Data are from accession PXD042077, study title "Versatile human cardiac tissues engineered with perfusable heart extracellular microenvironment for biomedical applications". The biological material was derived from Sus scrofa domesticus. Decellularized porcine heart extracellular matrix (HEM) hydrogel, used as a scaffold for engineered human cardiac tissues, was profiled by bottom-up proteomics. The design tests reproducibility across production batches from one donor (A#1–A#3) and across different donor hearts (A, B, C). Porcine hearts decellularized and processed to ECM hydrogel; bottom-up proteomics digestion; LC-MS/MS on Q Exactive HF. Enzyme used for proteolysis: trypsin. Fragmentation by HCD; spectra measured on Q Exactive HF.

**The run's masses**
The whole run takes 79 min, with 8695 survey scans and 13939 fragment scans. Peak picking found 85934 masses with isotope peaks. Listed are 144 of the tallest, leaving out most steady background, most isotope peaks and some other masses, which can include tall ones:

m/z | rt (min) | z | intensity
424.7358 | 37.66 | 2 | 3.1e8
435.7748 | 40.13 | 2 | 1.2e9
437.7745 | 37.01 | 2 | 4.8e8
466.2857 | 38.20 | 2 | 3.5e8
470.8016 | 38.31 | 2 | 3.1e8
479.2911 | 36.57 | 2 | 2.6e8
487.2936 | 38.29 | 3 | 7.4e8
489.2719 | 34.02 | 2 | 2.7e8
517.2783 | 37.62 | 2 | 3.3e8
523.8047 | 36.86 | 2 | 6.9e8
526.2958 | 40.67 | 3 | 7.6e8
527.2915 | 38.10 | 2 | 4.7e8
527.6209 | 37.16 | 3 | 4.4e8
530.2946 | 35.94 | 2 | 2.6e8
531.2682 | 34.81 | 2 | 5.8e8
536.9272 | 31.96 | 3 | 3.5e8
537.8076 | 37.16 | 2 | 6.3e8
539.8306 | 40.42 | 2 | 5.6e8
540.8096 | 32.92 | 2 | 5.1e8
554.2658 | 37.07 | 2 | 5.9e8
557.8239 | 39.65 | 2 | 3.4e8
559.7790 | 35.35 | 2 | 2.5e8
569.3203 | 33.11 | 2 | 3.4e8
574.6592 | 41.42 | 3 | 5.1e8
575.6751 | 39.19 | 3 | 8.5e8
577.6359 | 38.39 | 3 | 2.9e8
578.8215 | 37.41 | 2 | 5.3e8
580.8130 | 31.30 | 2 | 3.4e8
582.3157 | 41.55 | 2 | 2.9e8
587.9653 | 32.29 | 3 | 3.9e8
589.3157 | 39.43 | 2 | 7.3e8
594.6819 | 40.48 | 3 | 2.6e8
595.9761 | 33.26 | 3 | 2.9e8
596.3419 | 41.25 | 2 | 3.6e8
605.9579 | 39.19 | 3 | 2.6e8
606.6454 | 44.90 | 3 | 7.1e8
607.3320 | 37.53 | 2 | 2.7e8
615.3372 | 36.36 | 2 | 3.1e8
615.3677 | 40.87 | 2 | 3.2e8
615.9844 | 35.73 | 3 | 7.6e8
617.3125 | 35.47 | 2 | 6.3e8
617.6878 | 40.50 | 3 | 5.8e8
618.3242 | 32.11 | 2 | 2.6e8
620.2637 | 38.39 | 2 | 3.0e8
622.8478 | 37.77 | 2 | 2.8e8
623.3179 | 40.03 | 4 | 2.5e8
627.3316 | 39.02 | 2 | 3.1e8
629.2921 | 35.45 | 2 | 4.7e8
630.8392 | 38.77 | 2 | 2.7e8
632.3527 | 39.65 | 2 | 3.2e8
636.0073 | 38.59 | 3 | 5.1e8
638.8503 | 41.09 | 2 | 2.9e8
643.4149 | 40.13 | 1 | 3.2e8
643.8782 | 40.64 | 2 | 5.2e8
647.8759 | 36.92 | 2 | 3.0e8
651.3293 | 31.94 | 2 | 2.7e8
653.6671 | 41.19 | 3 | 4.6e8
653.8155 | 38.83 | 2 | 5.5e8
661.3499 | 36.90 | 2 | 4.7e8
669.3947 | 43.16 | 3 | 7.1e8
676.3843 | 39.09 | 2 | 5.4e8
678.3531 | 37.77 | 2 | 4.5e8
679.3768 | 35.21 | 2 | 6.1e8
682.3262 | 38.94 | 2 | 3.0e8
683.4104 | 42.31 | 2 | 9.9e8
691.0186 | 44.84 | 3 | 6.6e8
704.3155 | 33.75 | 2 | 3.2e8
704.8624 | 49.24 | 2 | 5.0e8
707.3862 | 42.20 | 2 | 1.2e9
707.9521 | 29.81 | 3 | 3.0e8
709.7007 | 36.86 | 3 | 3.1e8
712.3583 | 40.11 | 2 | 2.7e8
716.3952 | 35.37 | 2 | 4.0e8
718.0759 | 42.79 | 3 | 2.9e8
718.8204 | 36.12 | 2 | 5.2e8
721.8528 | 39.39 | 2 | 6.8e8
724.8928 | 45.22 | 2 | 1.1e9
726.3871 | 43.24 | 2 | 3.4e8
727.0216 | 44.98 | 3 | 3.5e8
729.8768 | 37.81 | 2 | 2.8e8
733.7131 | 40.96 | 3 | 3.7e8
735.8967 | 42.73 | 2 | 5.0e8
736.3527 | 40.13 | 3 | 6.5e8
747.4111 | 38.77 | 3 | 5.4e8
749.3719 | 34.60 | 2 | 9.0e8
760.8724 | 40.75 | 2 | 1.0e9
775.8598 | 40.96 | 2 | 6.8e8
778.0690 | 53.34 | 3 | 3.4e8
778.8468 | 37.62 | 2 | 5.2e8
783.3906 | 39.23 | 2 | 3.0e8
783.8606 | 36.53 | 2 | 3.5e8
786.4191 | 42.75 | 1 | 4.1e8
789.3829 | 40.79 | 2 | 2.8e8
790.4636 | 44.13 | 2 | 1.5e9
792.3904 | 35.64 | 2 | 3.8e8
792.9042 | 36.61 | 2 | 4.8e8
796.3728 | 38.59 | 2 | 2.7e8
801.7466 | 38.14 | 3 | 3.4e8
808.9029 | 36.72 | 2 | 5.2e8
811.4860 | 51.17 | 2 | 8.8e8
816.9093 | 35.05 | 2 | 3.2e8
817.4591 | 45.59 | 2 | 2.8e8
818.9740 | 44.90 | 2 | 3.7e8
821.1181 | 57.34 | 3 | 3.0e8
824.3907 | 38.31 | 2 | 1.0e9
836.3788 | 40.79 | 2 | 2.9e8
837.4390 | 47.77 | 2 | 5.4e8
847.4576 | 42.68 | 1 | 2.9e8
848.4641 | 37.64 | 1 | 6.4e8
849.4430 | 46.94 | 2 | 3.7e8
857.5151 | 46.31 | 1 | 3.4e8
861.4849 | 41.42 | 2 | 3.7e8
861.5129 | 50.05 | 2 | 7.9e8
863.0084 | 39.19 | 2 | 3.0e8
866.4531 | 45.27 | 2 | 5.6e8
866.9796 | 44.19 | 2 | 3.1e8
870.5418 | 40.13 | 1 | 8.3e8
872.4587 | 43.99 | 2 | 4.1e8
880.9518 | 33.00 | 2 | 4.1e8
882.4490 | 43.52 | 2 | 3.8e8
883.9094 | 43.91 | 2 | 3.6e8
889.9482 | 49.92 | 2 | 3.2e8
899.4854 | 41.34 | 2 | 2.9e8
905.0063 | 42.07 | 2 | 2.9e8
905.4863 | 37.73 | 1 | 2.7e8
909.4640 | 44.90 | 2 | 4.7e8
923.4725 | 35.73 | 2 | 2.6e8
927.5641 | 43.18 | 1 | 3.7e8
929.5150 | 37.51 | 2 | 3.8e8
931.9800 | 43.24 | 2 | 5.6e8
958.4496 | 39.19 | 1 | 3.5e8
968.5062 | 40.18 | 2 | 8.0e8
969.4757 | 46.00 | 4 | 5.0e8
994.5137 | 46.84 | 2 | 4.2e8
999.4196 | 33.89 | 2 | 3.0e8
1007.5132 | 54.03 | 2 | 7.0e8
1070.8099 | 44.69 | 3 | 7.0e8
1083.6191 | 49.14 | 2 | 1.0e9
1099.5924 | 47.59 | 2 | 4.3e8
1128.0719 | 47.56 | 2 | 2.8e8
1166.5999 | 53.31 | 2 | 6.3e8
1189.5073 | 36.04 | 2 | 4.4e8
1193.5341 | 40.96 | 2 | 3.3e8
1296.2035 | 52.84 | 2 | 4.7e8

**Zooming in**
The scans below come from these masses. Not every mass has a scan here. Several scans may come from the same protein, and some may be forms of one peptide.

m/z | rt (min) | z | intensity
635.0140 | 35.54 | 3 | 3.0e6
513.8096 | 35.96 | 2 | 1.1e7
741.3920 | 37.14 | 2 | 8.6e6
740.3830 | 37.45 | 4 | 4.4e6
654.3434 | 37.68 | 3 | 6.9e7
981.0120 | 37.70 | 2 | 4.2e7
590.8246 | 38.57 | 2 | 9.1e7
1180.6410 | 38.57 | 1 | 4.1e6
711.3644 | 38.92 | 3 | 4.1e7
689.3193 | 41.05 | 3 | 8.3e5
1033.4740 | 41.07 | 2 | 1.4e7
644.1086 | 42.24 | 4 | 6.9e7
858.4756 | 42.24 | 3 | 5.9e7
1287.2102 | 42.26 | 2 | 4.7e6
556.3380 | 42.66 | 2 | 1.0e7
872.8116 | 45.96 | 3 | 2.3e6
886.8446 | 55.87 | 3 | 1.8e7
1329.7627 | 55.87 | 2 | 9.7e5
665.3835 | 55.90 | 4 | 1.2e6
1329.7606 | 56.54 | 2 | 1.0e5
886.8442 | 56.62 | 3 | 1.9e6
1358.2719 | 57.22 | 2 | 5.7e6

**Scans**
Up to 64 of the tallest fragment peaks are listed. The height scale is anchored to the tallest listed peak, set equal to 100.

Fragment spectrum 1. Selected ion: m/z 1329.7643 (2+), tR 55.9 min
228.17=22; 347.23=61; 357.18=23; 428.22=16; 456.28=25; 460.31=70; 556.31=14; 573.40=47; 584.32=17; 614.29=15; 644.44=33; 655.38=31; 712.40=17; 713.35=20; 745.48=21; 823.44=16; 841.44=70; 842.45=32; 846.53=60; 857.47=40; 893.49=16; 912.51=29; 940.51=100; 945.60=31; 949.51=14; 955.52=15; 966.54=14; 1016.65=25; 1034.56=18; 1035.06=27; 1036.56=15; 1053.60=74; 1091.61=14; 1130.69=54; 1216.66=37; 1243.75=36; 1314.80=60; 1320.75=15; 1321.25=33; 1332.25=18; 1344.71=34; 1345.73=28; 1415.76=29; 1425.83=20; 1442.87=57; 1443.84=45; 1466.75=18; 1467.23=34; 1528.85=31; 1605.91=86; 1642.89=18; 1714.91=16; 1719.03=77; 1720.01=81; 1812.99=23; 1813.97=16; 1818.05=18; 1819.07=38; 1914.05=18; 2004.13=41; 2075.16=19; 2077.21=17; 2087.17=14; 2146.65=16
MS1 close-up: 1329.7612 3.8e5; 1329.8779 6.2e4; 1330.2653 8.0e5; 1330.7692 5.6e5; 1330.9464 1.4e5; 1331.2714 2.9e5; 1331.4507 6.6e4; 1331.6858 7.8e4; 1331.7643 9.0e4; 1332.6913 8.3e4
ID: VKLDQAGEVLYQALNAVTTAILTVK [confident, 99%]
Source protein: Titin (A0A8D0P1X1)
Marked peaks:
y3: 347.23
y4: 460.31
y5: 573.40
y6: 644.44
y7: 745.48
y8: 846.53
y9: 945.60
y10: 1016.65
y11: 1130.69
y12: 1243.75
y13: 1314.80
y14: 1442.87
y15: 1605.91
y16: 1719.03
y17: 1818.05
y19: 2004.13
y20: 2075.16
b2: 228.17
b4: 456.28
b6: 655.38
b7: 712.40
b8: 841.44
b9: 940.51
b10: 1053.60
b11: 1216.66
b12: 1344.71
b13: 1415.76
b14: 1528.85
b15: 1642.89
b16^2: 857.47
b17: 1812.99
b18: 1914.05
y14-NH3: 1425.83
b8-H2O: 823.44
b10-NH3: 1036.56
b20-H2O^2: 1034.56
b20-NH3^2: 1035.06
b21-NH3^2: 1091.61
parent-H2O^2: 1320.75
parent-NH3^2: 1321.25
int LDQ: 357.18
int LDQA: 428.22

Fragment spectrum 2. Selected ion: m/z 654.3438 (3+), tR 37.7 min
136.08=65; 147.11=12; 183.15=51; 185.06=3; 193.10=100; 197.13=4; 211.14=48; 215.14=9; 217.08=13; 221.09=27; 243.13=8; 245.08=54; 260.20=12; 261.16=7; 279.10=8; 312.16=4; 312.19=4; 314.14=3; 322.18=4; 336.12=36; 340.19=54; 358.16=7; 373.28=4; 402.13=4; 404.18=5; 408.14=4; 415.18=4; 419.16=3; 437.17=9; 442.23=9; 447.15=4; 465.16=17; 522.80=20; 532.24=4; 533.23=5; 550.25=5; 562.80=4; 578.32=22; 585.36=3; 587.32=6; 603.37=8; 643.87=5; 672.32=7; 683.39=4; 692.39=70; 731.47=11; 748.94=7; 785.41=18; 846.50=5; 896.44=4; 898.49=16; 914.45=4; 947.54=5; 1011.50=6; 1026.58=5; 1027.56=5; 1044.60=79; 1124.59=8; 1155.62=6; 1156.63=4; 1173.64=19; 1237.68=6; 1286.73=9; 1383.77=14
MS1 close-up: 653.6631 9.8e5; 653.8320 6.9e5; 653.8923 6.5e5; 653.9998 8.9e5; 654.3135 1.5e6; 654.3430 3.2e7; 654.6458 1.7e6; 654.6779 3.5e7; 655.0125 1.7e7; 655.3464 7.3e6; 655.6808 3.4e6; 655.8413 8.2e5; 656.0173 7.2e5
ID: GYDEIPLEPTDKTEILK [confident, 99%]
Source protein: Titin (A0A8D0P1X1)
Marked peaks:
y1: 147.11
y2: 260.20
y3: 373.28
y5: 603.37
y6: 731.47
y7: 846.50
y8: 947.54
y9: 1044.60
y9^2: 522.80
y10: 1173.64
y10^2: 587.32
y11: 1286.73
y11^2: 643.87
y12: 1383.77
y12^2: 692.39
y13^2: 748.94
b2: 221.09
b3: 336.12
b4: 465.16
y5-H2O: 585.36
y9-H2O: 1026.58
y10-H2O^2: 578.32
y12-H2O^2: 683.39
b4-H2O: 447.15
a2: 193.10
a4: 437.17
int IP-CO: 183.15
int IP: 211.14
int EI-CO: 215.14
int TD: 217.08
int EI: 243.13
int DE: 245.08
int YD: 279.10
int PTD: 314.14
int EIP-H2O: 322.18
int EIP: 340.19
int DEI: 358.16
int YDE: 408.14
int PTDK: 442.23
int PTDKTE: 672.32
immonium Y: 136.08

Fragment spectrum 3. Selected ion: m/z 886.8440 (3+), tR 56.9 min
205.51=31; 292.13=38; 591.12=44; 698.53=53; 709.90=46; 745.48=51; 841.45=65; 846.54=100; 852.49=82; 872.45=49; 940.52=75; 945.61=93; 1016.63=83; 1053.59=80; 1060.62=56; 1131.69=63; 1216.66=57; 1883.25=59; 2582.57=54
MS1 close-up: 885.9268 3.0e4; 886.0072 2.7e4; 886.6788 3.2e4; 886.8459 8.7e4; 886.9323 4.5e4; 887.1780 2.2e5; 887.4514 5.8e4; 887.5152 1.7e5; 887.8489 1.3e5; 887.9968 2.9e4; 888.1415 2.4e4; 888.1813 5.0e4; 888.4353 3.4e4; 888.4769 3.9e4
The same neutral mass as scan 1, in a different charge state. The peaks in common include scan 1's b8, b9, b10, b11, y7, y8, y9 and y10.
ID: VKLDQAGEVLYQALNAVTTAILTVK [probable, 90%]
Source protein: Titin (A0A8D0P1X1)
Marked peaks:
y7: 745.48
y8: 846.54
y9: 945.61
y10: 1016.63
b8: 841.45
b9: 940.52
b10: 1053.59
b11: 1216.66
int YQ: 292.13

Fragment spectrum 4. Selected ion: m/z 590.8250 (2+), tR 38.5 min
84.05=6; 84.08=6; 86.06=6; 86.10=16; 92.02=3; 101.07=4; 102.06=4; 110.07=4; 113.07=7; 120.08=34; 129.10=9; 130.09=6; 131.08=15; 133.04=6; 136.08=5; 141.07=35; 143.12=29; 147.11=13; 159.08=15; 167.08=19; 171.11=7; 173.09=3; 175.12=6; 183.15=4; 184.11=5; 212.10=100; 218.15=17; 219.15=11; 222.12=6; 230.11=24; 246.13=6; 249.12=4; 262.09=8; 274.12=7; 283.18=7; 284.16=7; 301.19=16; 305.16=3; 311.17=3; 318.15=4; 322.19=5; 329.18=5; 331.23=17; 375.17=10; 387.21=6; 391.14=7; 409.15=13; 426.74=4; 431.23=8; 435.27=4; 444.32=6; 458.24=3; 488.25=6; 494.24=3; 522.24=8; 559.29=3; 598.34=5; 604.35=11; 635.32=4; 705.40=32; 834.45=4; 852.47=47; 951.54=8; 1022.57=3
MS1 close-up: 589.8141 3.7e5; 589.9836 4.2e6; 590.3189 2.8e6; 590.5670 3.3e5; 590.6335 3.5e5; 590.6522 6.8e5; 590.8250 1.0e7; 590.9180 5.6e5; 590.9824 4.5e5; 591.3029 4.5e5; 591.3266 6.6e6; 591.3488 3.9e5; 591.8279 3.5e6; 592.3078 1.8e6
ID: GTAVFTC[+57.0215]ILAK [confident, 99%]
Source protein: Titin (A0A8D0P1X1)
Marked peaks:
y1: 147.11
y2: 218.15
y3: 331.23
y4: 444.32
y5: 604.35
y6: 705.40
y7: 852.47
y7^2: 426.74
y8: 951.54
y9: 1022.57
b2: 159.08
b3: 230.11
b4: 329.18
y1-H2O: 129.10
y1-NH3: 130.09
y7-H2O: 834.45
b2-H2O: 141.07
b3-H2O: 212.10
b4-H2O: 311.17
b5-H2O: 458.24
b6-H2O: 559.29
a2: 131.08
a4: 301.19
int AV-CO: 143.12
int AV: 171.11
int TA: 173.09
int C[+57.0215]I-CO: 246.13
int FT: 249.12
int TC[+57.0215]: 262.09
int C[+57.0215]I: 274.12
int TC[+57.0215]I: 375.17
int C[+57.0215]IL: 387.21
int FTC[+57.0215]-H2O: 391.14
int FTC[+57.0215]: 409.15
int TC[+57.0215]IL: 488.25
int FTC[+57.0215]I: 522.24
immonium K-NH3: 84.08
immonium L/I: 86.10
immonium F: 120.08
immonium C(cam): 133.04

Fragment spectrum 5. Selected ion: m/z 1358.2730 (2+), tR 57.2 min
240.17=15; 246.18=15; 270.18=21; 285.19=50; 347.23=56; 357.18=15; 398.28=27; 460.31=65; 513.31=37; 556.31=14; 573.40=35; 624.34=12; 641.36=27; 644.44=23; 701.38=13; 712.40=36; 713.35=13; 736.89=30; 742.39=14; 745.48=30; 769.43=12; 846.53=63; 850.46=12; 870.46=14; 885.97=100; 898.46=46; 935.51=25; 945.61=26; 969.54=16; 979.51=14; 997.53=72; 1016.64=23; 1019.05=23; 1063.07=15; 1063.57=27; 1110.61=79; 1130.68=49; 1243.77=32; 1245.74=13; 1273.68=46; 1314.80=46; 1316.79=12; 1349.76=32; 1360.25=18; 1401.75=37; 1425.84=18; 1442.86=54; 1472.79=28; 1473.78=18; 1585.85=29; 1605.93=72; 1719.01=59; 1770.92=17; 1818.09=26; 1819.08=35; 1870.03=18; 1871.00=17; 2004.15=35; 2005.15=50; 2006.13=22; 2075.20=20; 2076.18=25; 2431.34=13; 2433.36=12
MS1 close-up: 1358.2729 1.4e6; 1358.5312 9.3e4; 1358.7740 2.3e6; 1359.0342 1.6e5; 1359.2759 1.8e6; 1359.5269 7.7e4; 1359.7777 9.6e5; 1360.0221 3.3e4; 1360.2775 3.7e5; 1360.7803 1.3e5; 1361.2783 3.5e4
Compared with scan 1, the neutral mass is about 57.02 Da heavier. The peaks in common include that scan's y11, y12, y13, y14, y15, y16, y19 and y20. Shifted by that mass: scan 1's b2 to 285.19, b4 to 513.31, b6 to 712.40, b7 to 769.43, b8 to 898.46.
ID: [+57.0215]-VKLDQAGEVLYQALNAVTTAILTVK [likely, 70%]; alternatively other [unlikely, 30%]
Source protein: Titin (A0A8D0P1X1), if the peptide is right
Marked peaks:
y2: 246.18
y3: 347.23
y4: 460.31
y5: 573.40
y6: 644.44
y7: 745.48
y8: 846.53
y9: 945.61
y10: 1016.64
y11: 1130.68
y12: 1243.77
y13: 1314.80
y14: 1442.86
y15: 1605.93
y16: 1719.01
y17: 1818.09
y19: 2004.15
y20: 2075.20
y23: 2431.34
b2: 285.19
b3: 398.28
b4: 513.31
b5: 641.36
b6: 712.40
b7: 769.43
b8: 898.46
b9: 997.53
b10: 1110.61
b11: 1273.68
b12: 1401.75
b12^2: 701.38
b13: 1472.79
b13^2: 736.89
b14: 1585.85
b15^2: 850.46
b16: 1770.92
b16^2: 885.97
b17: 1870.03
b17^2: 935.51
y14-NH3: 1425.84
b5-NH3: 624.34
b9-H2O: 979.51
b20-H2O^2: 1063.07
b20-NH3^2: 1063.57
a9: 969.54
parent-NH3^2: 1349.76
int LDQ: 357.18
y17 M+1: 1819.08
y19 M+1: 2005.15

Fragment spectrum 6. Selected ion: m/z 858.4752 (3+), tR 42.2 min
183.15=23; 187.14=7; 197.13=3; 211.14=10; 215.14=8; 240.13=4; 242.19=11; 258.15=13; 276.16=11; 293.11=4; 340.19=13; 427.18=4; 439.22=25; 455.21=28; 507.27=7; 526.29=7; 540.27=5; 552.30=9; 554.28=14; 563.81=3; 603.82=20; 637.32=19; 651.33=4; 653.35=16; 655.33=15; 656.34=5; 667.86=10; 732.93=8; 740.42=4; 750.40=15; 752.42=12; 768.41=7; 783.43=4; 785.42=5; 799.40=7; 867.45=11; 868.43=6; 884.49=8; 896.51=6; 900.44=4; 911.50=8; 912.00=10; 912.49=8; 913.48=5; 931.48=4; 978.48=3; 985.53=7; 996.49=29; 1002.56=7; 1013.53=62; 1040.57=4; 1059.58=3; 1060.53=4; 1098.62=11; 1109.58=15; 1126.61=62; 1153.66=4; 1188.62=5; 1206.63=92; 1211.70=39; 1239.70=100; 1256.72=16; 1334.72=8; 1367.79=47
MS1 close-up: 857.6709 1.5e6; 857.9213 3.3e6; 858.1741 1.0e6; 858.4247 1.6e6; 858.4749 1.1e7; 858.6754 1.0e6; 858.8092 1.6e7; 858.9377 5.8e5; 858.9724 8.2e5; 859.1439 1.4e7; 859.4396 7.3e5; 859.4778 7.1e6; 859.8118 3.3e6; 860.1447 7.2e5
ID: LTLGDREVELLKPIEDVTIYEK [confident, 99%]
Source protein: Titin (A0A8D0P1X1)
Marked peaks:
y2: 276.16
y3: 439.22
y4: 552.30
y5: 653.35
y6: 752.42
y7: 867.45
y8: 996.49
y9: 1109.58
y10: 1206.63
y10^2: 603.82
y11: 1334.72
y11^2: 667.86
b2: 215.14
b7: 785.42
b8: 884.49
b9: 1013.53
b9^2: 507.27
b10: 1126.61
b10^2: 563.81
b11: 1239.70
b12: 1367.79
b13^2: 732.93
b16^2: 911.50
y2-H2O: 258.15
y8-H2O: 978.48
y10-H2O: 1188.62
b2-H2O: 197.13
b18-H2O^2: 1002.56
b19-NH3^2: 1059.58
a2: 187.14
a9: 985.53
a10: 1098.62
a11: 1211.70
int PI-CO: 183.15
int PI: 211.14
int LK: 242.19
int YE: 293.11
int PIE: 340.19
int PIED: 455.21
int PIEDV: 554.28
int PIEDVT: 655.33
b16^2 M+1: 912.00

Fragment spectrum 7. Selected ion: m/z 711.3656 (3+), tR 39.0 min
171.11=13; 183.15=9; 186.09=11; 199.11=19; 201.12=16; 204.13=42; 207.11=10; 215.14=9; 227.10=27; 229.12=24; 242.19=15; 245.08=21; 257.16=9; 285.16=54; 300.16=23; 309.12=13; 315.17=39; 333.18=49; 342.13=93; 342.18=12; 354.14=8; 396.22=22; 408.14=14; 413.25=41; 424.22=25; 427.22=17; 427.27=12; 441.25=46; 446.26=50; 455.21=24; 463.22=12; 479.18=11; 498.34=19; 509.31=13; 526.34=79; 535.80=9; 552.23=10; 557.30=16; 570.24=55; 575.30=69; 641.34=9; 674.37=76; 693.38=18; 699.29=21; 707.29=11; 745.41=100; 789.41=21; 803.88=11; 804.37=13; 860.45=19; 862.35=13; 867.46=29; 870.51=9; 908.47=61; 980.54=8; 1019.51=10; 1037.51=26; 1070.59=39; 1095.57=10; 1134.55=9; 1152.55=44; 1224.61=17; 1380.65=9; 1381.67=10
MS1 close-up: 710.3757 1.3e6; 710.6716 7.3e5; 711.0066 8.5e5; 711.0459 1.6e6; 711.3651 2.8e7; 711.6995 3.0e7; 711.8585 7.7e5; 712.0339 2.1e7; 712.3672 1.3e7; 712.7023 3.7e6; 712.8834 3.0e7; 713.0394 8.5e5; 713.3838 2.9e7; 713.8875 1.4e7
ID: IKNAVPEDIDEYAVEIEGK [confident, 99%]
Source protein: Titin (A0A8D0P1X1)
Marked peaks:
y2: 204.13
y3: 333.18
y4: 446.26
y5: 575.30
y6: 674.37
y7: 745.41
y8: 908.47
y9: 1037.51
y10: 1152.55
y12: 1380.65
y14^2: 803.88
b2: 242.19
b4: 427.27
b5: 526.34
b8: 867.46
b9: 980.54
b10: 1095.57
b11: 1224.61
y3-H2O: 315.17
y5-H2O: 557.30
y9-H2O: 1019.51
b5-NH3: 509.31
a5: 498.34
int AV: 171.11
int NA: 186.09
int PE-CO: 199.11
int DI-CO: 201.12
int PE: 227.10
int DI: 229.12
int ED: 245.08
int NAV: 285.16
int AVE: 300.16
int PED: 342.13
int DEY: 408.14
int KNAV: 413.25
int PEDI: 455.21
int EYAV: 463.22
int DEYA: 479.18
int PEDID: 570.24
int PEDIDE: 699.29

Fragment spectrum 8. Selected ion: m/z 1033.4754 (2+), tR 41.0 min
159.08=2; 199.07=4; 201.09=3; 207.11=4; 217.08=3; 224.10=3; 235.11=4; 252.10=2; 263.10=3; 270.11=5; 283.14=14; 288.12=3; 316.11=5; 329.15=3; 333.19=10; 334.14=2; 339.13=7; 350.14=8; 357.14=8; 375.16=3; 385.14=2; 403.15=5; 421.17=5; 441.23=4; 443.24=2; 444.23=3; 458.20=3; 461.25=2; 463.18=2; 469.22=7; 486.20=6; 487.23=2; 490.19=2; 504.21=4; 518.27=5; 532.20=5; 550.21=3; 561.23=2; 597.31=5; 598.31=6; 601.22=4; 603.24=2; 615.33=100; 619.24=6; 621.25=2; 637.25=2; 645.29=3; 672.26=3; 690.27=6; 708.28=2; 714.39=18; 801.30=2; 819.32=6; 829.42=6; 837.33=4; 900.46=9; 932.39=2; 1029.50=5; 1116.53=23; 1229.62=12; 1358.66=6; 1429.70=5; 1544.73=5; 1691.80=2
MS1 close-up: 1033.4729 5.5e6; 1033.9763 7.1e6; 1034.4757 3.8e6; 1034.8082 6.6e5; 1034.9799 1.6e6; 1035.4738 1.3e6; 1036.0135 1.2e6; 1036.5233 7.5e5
ID: ESASFDAEISEADVPGQWK [confident, 99%]
Source protein: Titin (A0A8D0P1X1)
Marked peaks:
y2: 333.19
y3: 461.25
y4: 518.27
y5: 615.33
y6: 714.39
y7: 829.42
y8: 900.46
y9: 1029.50
y10: 1116.53
y11: 1229.62
y12: 1358.66
y13: 1429.70
y14: 1544.73
y15: 1691.80
b2: 217.08
b3: 288.12
b6: 637.25
b7: 708.28
b8: 837.33
y3-NH3: 444.23
b2-H2O: 199.07
b3-H2O: 270.11
b4-H2O: 357.14
b5-H2O: 504.21
b6-H2O: 619.24
b7-H2O: 690.27
b8-H2O: 819.32
b9-H2O: 932.39
int SA: 159.08
int AE: 201.09
int SF-CO: 207.11
int SF: 235.11
int FD: 263.10
int PGQ: 283.14
int DAE: 316.11
int FDA: 334.14
int SFD: 350.14
int ASFD: 421.17
int FDAE: 463.18
int PGQW: 469.22

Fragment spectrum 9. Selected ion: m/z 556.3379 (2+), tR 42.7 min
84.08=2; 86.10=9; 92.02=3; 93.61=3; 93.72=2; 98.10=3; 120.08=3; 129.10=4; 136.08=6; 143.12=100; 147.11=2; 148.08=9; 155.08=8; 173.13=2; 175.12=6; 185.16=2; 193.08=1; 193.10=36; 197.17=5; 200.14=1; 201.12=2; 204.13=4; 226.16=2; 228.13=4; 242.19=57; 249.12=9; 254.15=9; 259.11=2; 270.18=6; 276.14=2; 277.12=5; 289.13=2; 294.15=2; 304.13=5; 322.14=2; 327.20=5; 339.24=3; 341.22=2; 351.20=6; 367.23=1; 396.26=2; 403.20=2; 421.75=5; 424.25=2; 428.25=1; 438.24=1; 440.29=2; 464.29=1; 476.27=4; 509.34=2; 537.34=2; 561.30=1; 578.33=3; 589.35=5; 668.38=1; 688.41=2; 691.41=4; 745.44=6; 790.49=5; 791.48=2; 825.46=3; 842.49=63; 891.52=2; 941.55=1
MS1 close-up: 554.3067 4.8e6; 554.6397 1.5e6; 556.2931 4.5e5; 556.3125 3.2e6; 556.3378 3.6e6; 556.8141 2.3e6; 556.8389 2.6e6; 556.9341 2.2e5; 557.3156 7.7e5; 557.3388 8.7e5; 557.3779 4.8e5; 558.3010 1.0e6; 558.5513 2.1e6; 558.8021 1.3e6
ID: [+57.0215]-IVPGVIGLMR [likely, 70%]; alternatively other [unlikely, 30%]
Source protein: Titin (A0A8D0P1X1), if the peptide is right
Marked peaks:
y1: 175.12
y4: 476.27
y5: 589.35
y6: 688.41
y7: 745.44
y8: 842.49
y8^2: 421.75
b2: 270.18
b3: 367.23
b4: 424.25
y2-NH3: 289.13
y8-NH3: 825.46
a1: 143.12
a2: 242.19
a3: 339.24
a4: 396.26
int PG: 155.08
int VPG: 254.15
int GVIG: 327.20
int PGVIGL: 537.34
immonium L/I: 86.10

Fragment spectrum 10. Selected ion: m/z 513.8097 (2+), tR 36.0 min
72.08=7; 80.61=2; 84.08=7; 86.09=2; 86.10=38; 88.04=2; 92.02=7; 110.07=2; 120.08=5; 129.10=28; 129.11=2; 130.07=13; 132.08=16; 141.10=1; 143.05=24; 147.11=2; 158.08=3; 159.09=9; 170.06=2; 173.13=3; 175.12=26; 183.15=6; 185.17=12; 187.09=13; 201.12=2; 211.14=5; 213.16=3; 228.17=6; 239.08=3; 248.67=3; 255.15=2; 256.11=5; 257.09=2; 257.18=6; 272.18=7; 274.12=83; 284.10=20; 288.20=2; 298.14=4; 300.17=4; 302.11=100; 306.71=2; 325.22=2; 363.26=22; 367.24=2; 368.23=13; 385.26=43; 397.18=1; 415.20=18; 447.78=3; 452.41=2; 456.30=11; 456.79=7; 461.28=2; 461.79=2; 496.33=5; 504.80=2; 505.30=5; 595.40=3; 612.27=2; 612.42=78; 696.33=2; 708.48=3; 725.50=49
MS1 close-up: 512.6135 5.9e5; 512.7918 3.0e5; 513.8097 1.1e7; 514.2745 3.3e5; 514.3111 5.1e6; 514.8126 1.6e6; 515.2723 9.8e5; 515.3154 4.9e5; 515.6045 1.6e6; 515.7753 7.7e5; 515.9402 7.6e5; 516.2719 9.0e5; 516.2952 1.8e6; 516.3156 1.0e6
ID: DWLVKPIR [confident, 99%]
Source protein: Titin (A0A8D0P1X1)
Marked peaks:
y1: 175.12
y2: 288.20
y3: 385.26
y4^2: 257.18
y5: 612.42
y5^2: 306.71
y6: 725.50
y6^2: 363.26
y7^2: 456.30
b2: 302.11
b3: 415.20
y3-NH3: 368.23
y4-NH3: 496.33
y4-NH3^2: 248.67
y5-NH3: 595.40
y6-NH3: 708.48
y7-NH3^2: 447.78
b2-H2O: 284.10
b3-H2O: 397.18
a1: 88.04
a2: 274.12
parent-H2O^2: 504.80
int PI-CO: 183.15
int LV-CO: 185.17
int PI: 211.14
int LV: 213.16
int VK: 228.17
int WL-CO: 272.18
int WL: 300.17
int VKP: 325.22
immonium V: 72.08
immonium K-NH3: 84.08
immonium L/I: 86.10
immonium R: 129.11
immonium W: 159.09

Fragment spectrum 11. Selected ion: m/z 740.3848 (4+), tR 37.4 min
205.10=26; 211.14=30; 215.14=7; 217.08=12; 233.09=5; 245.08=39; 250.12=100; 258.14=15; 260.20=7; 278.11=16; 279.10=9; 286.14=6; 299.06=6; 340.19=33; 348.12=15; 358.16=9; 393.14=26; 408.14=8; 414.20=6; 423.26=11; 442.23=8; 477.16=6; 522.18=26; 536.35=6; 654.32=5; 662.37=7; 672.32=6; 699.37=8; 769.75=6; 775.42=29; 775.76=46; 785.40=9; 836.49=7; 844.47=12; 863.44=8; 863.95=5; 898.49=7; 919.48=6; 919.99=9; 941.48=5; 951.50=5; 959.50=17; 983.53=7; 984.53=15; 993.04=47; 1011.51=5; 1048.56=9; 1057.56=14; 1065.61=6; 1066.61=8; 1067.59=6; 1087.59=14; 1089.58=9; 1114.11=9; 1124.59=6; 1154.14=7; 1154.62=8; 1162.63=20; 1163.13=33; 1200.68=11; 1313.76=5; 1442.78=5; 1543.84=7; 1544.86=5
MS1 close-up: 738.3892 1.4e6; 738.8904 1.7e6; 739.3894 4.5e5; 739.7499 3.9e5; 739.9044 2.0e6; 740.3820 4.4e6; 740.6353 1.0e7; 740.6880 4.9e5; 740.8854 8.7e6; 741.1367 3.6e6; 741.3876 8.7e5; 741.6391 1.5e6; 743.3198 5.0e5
ID: [+57.0215]-GYDEIPLEPTDKTEILKDGNHLYLK [likely, 65%]; alternatively other [unlikely, 35%]
Source protein: Titin (A0A8D0P1X1), if the peptide is right
Marked peaks:
y2: 260.20
y3: 423.26
y4: 536.35
y7: 844.47
y8: 959.50
y9: 1087.59
y10: 1200.68
y11: 1313.76
y13: 1543.84
y14^2: 836.49
y17^2: 993.04
y17^3: 662.37
y18^2: 1057.56
y19^2: 1114.11
y20^2: 1162.63
y20^3: 775.42
b2: 278.11
b3: 393.14
b4: 522.18
y8-H2O: 941.48
y17-NH3^2: 984.53
y18-H2O^2: 1048.56
a2: 250.12
int IP: 211.14
int TD: 217.08
int DE: 245.08
int YD: 279.10
int EIP: 340.19
int DEI: 358.16
int YDE: 408.14
int PTDK: 442.23
int PTDKTE: 672.32
y20^3 M+1: 775.76
y20^2 M+1: 1163.13

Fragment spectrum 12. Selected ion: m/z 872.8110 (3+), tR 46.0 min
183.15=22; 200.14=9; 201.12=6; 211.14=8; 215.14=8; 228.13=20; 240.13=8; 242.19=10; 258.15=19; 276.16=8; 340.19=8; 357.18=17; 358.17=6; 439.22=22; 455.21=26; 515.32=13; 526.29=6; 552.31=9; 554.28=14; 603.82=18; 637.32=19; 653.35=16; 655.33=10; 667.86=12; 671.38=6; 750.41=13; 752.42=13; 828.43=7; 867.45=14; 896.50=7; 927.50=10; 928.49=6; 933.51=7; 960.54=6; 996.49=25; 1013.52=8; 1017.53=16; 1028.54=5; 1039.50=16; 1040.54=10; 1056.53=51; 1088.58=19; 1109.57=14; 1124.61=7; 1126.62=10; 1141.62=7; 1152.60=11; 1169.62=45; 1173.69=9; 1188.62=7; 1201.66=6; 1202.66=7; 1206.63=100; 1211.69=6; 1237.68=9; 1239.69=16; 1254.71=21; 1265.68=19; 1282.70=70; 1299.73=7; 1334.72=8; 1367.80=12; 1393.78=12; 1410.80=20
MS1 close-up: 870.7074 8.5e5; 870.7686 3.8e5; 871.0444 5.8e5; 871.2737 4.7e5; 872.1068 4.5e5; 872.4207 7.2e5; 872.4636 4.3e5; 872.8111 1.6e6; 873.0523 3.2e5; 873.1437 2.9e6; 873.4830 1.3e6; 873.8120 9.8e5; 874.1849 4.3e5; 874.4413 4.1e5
ID: unknown

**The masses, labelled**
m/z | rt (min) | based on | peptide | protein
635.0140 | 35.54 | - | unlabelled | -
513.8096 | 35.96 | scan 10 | DWLVKPIR | Titin (A0A8D0P1X1)
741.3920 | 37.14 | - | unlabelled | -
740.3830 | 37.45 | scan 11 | [+57.0215]-GYDEIPLEPTDKTEILKDGNHLYLK (uncertain) | Titin (A0A8D0P1X1), if the peptide is right
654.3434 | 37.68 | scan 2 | GYDEIPLEPTDKTEILK | Titin (A0A8D0P1X1)
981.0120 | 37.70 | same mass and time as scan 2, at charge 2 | GYDEIPLEPTDKTEILK | Titin (A0A8D0P1X1)
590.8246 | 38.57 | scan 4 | GTAVFTC[+57.0215]ILAK | Titin (A0A8D0P1X1)
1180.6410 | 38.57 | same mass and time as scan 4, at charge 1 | GTAVFTC[+57.0215]ILAK | Titin (A0A8D0P1X1)
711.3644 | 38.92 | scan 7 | IKNAVPEDIDEYAVEIEGK | Titin (A0A8D0P1X1)
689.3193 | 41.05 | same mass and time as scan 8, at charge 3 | ESASFDAEISEADVPGQWK | Titin (A0A8D0P1X1)
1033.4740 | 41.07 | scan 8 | ESASFDAEISEADVPGQWK | Titin (A0A8D0P1X1)
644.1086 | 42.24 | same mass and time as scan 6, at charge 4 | LTLGDREVELLKPIEDVTIYEK | Titin (A0A8D0P1X1)
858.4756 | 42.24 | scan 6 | LTLGDREVELLKPIEDVTIYEK | Titin (A0A8D0P1X1)
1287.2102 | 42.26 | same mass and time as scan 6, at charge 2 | LTLGDREVELLKPIEDVTIYEK | Titin (A0A8D0P1X1)
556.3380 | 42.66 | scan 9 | [+57.0215]-IVPGVIGLMR (uncertain) | Titin (A0A8D0P1X1), if the peptide is right
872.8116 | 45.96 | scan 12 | unlabelled | -
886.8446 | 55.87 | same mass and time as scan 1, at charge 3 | VKLDQAGEVLYQALNAVTTAILTVK | Titin (A0A8D0P1X1)
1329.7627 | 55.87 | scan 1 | VKLDQAGEVLYQALNAVTTAILTVK | Titin (A0A8D0P1X1)
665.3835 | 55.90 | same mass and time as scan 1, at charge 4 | VKLDQAGEVLYQALNAVTTAILTVK | Titin (A0A8D0P1X1)
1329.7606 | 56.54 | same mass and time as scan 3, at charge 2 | VKLDQAGEVLYQALNAVTTAILTVK | Titin (A0A8D0P1X1)
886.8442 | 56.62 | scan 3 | VKLDQAGEVLYQALNAVTTAILTVK | Titin (A0A8D0P1X1)
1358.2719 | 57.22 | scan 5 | [+57.0215]-VKLDQAGEVLYQALNAVTTAILTVK (uncertain) | Titin (A0A8D0P1X1), if the peptide is right

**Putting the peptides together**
- Scans 1, 2, 3, 4, 6, 7, 8 and 10: 7 peptides of Titin (A0A8D0P1X1). These scans cover residues 4914-4921, 4929-4939, 4949-4965, 4974-4992, 4998-5038 and 5066-5090 of its 27034 residues. Scans 5, 9 and 11 may belong here too.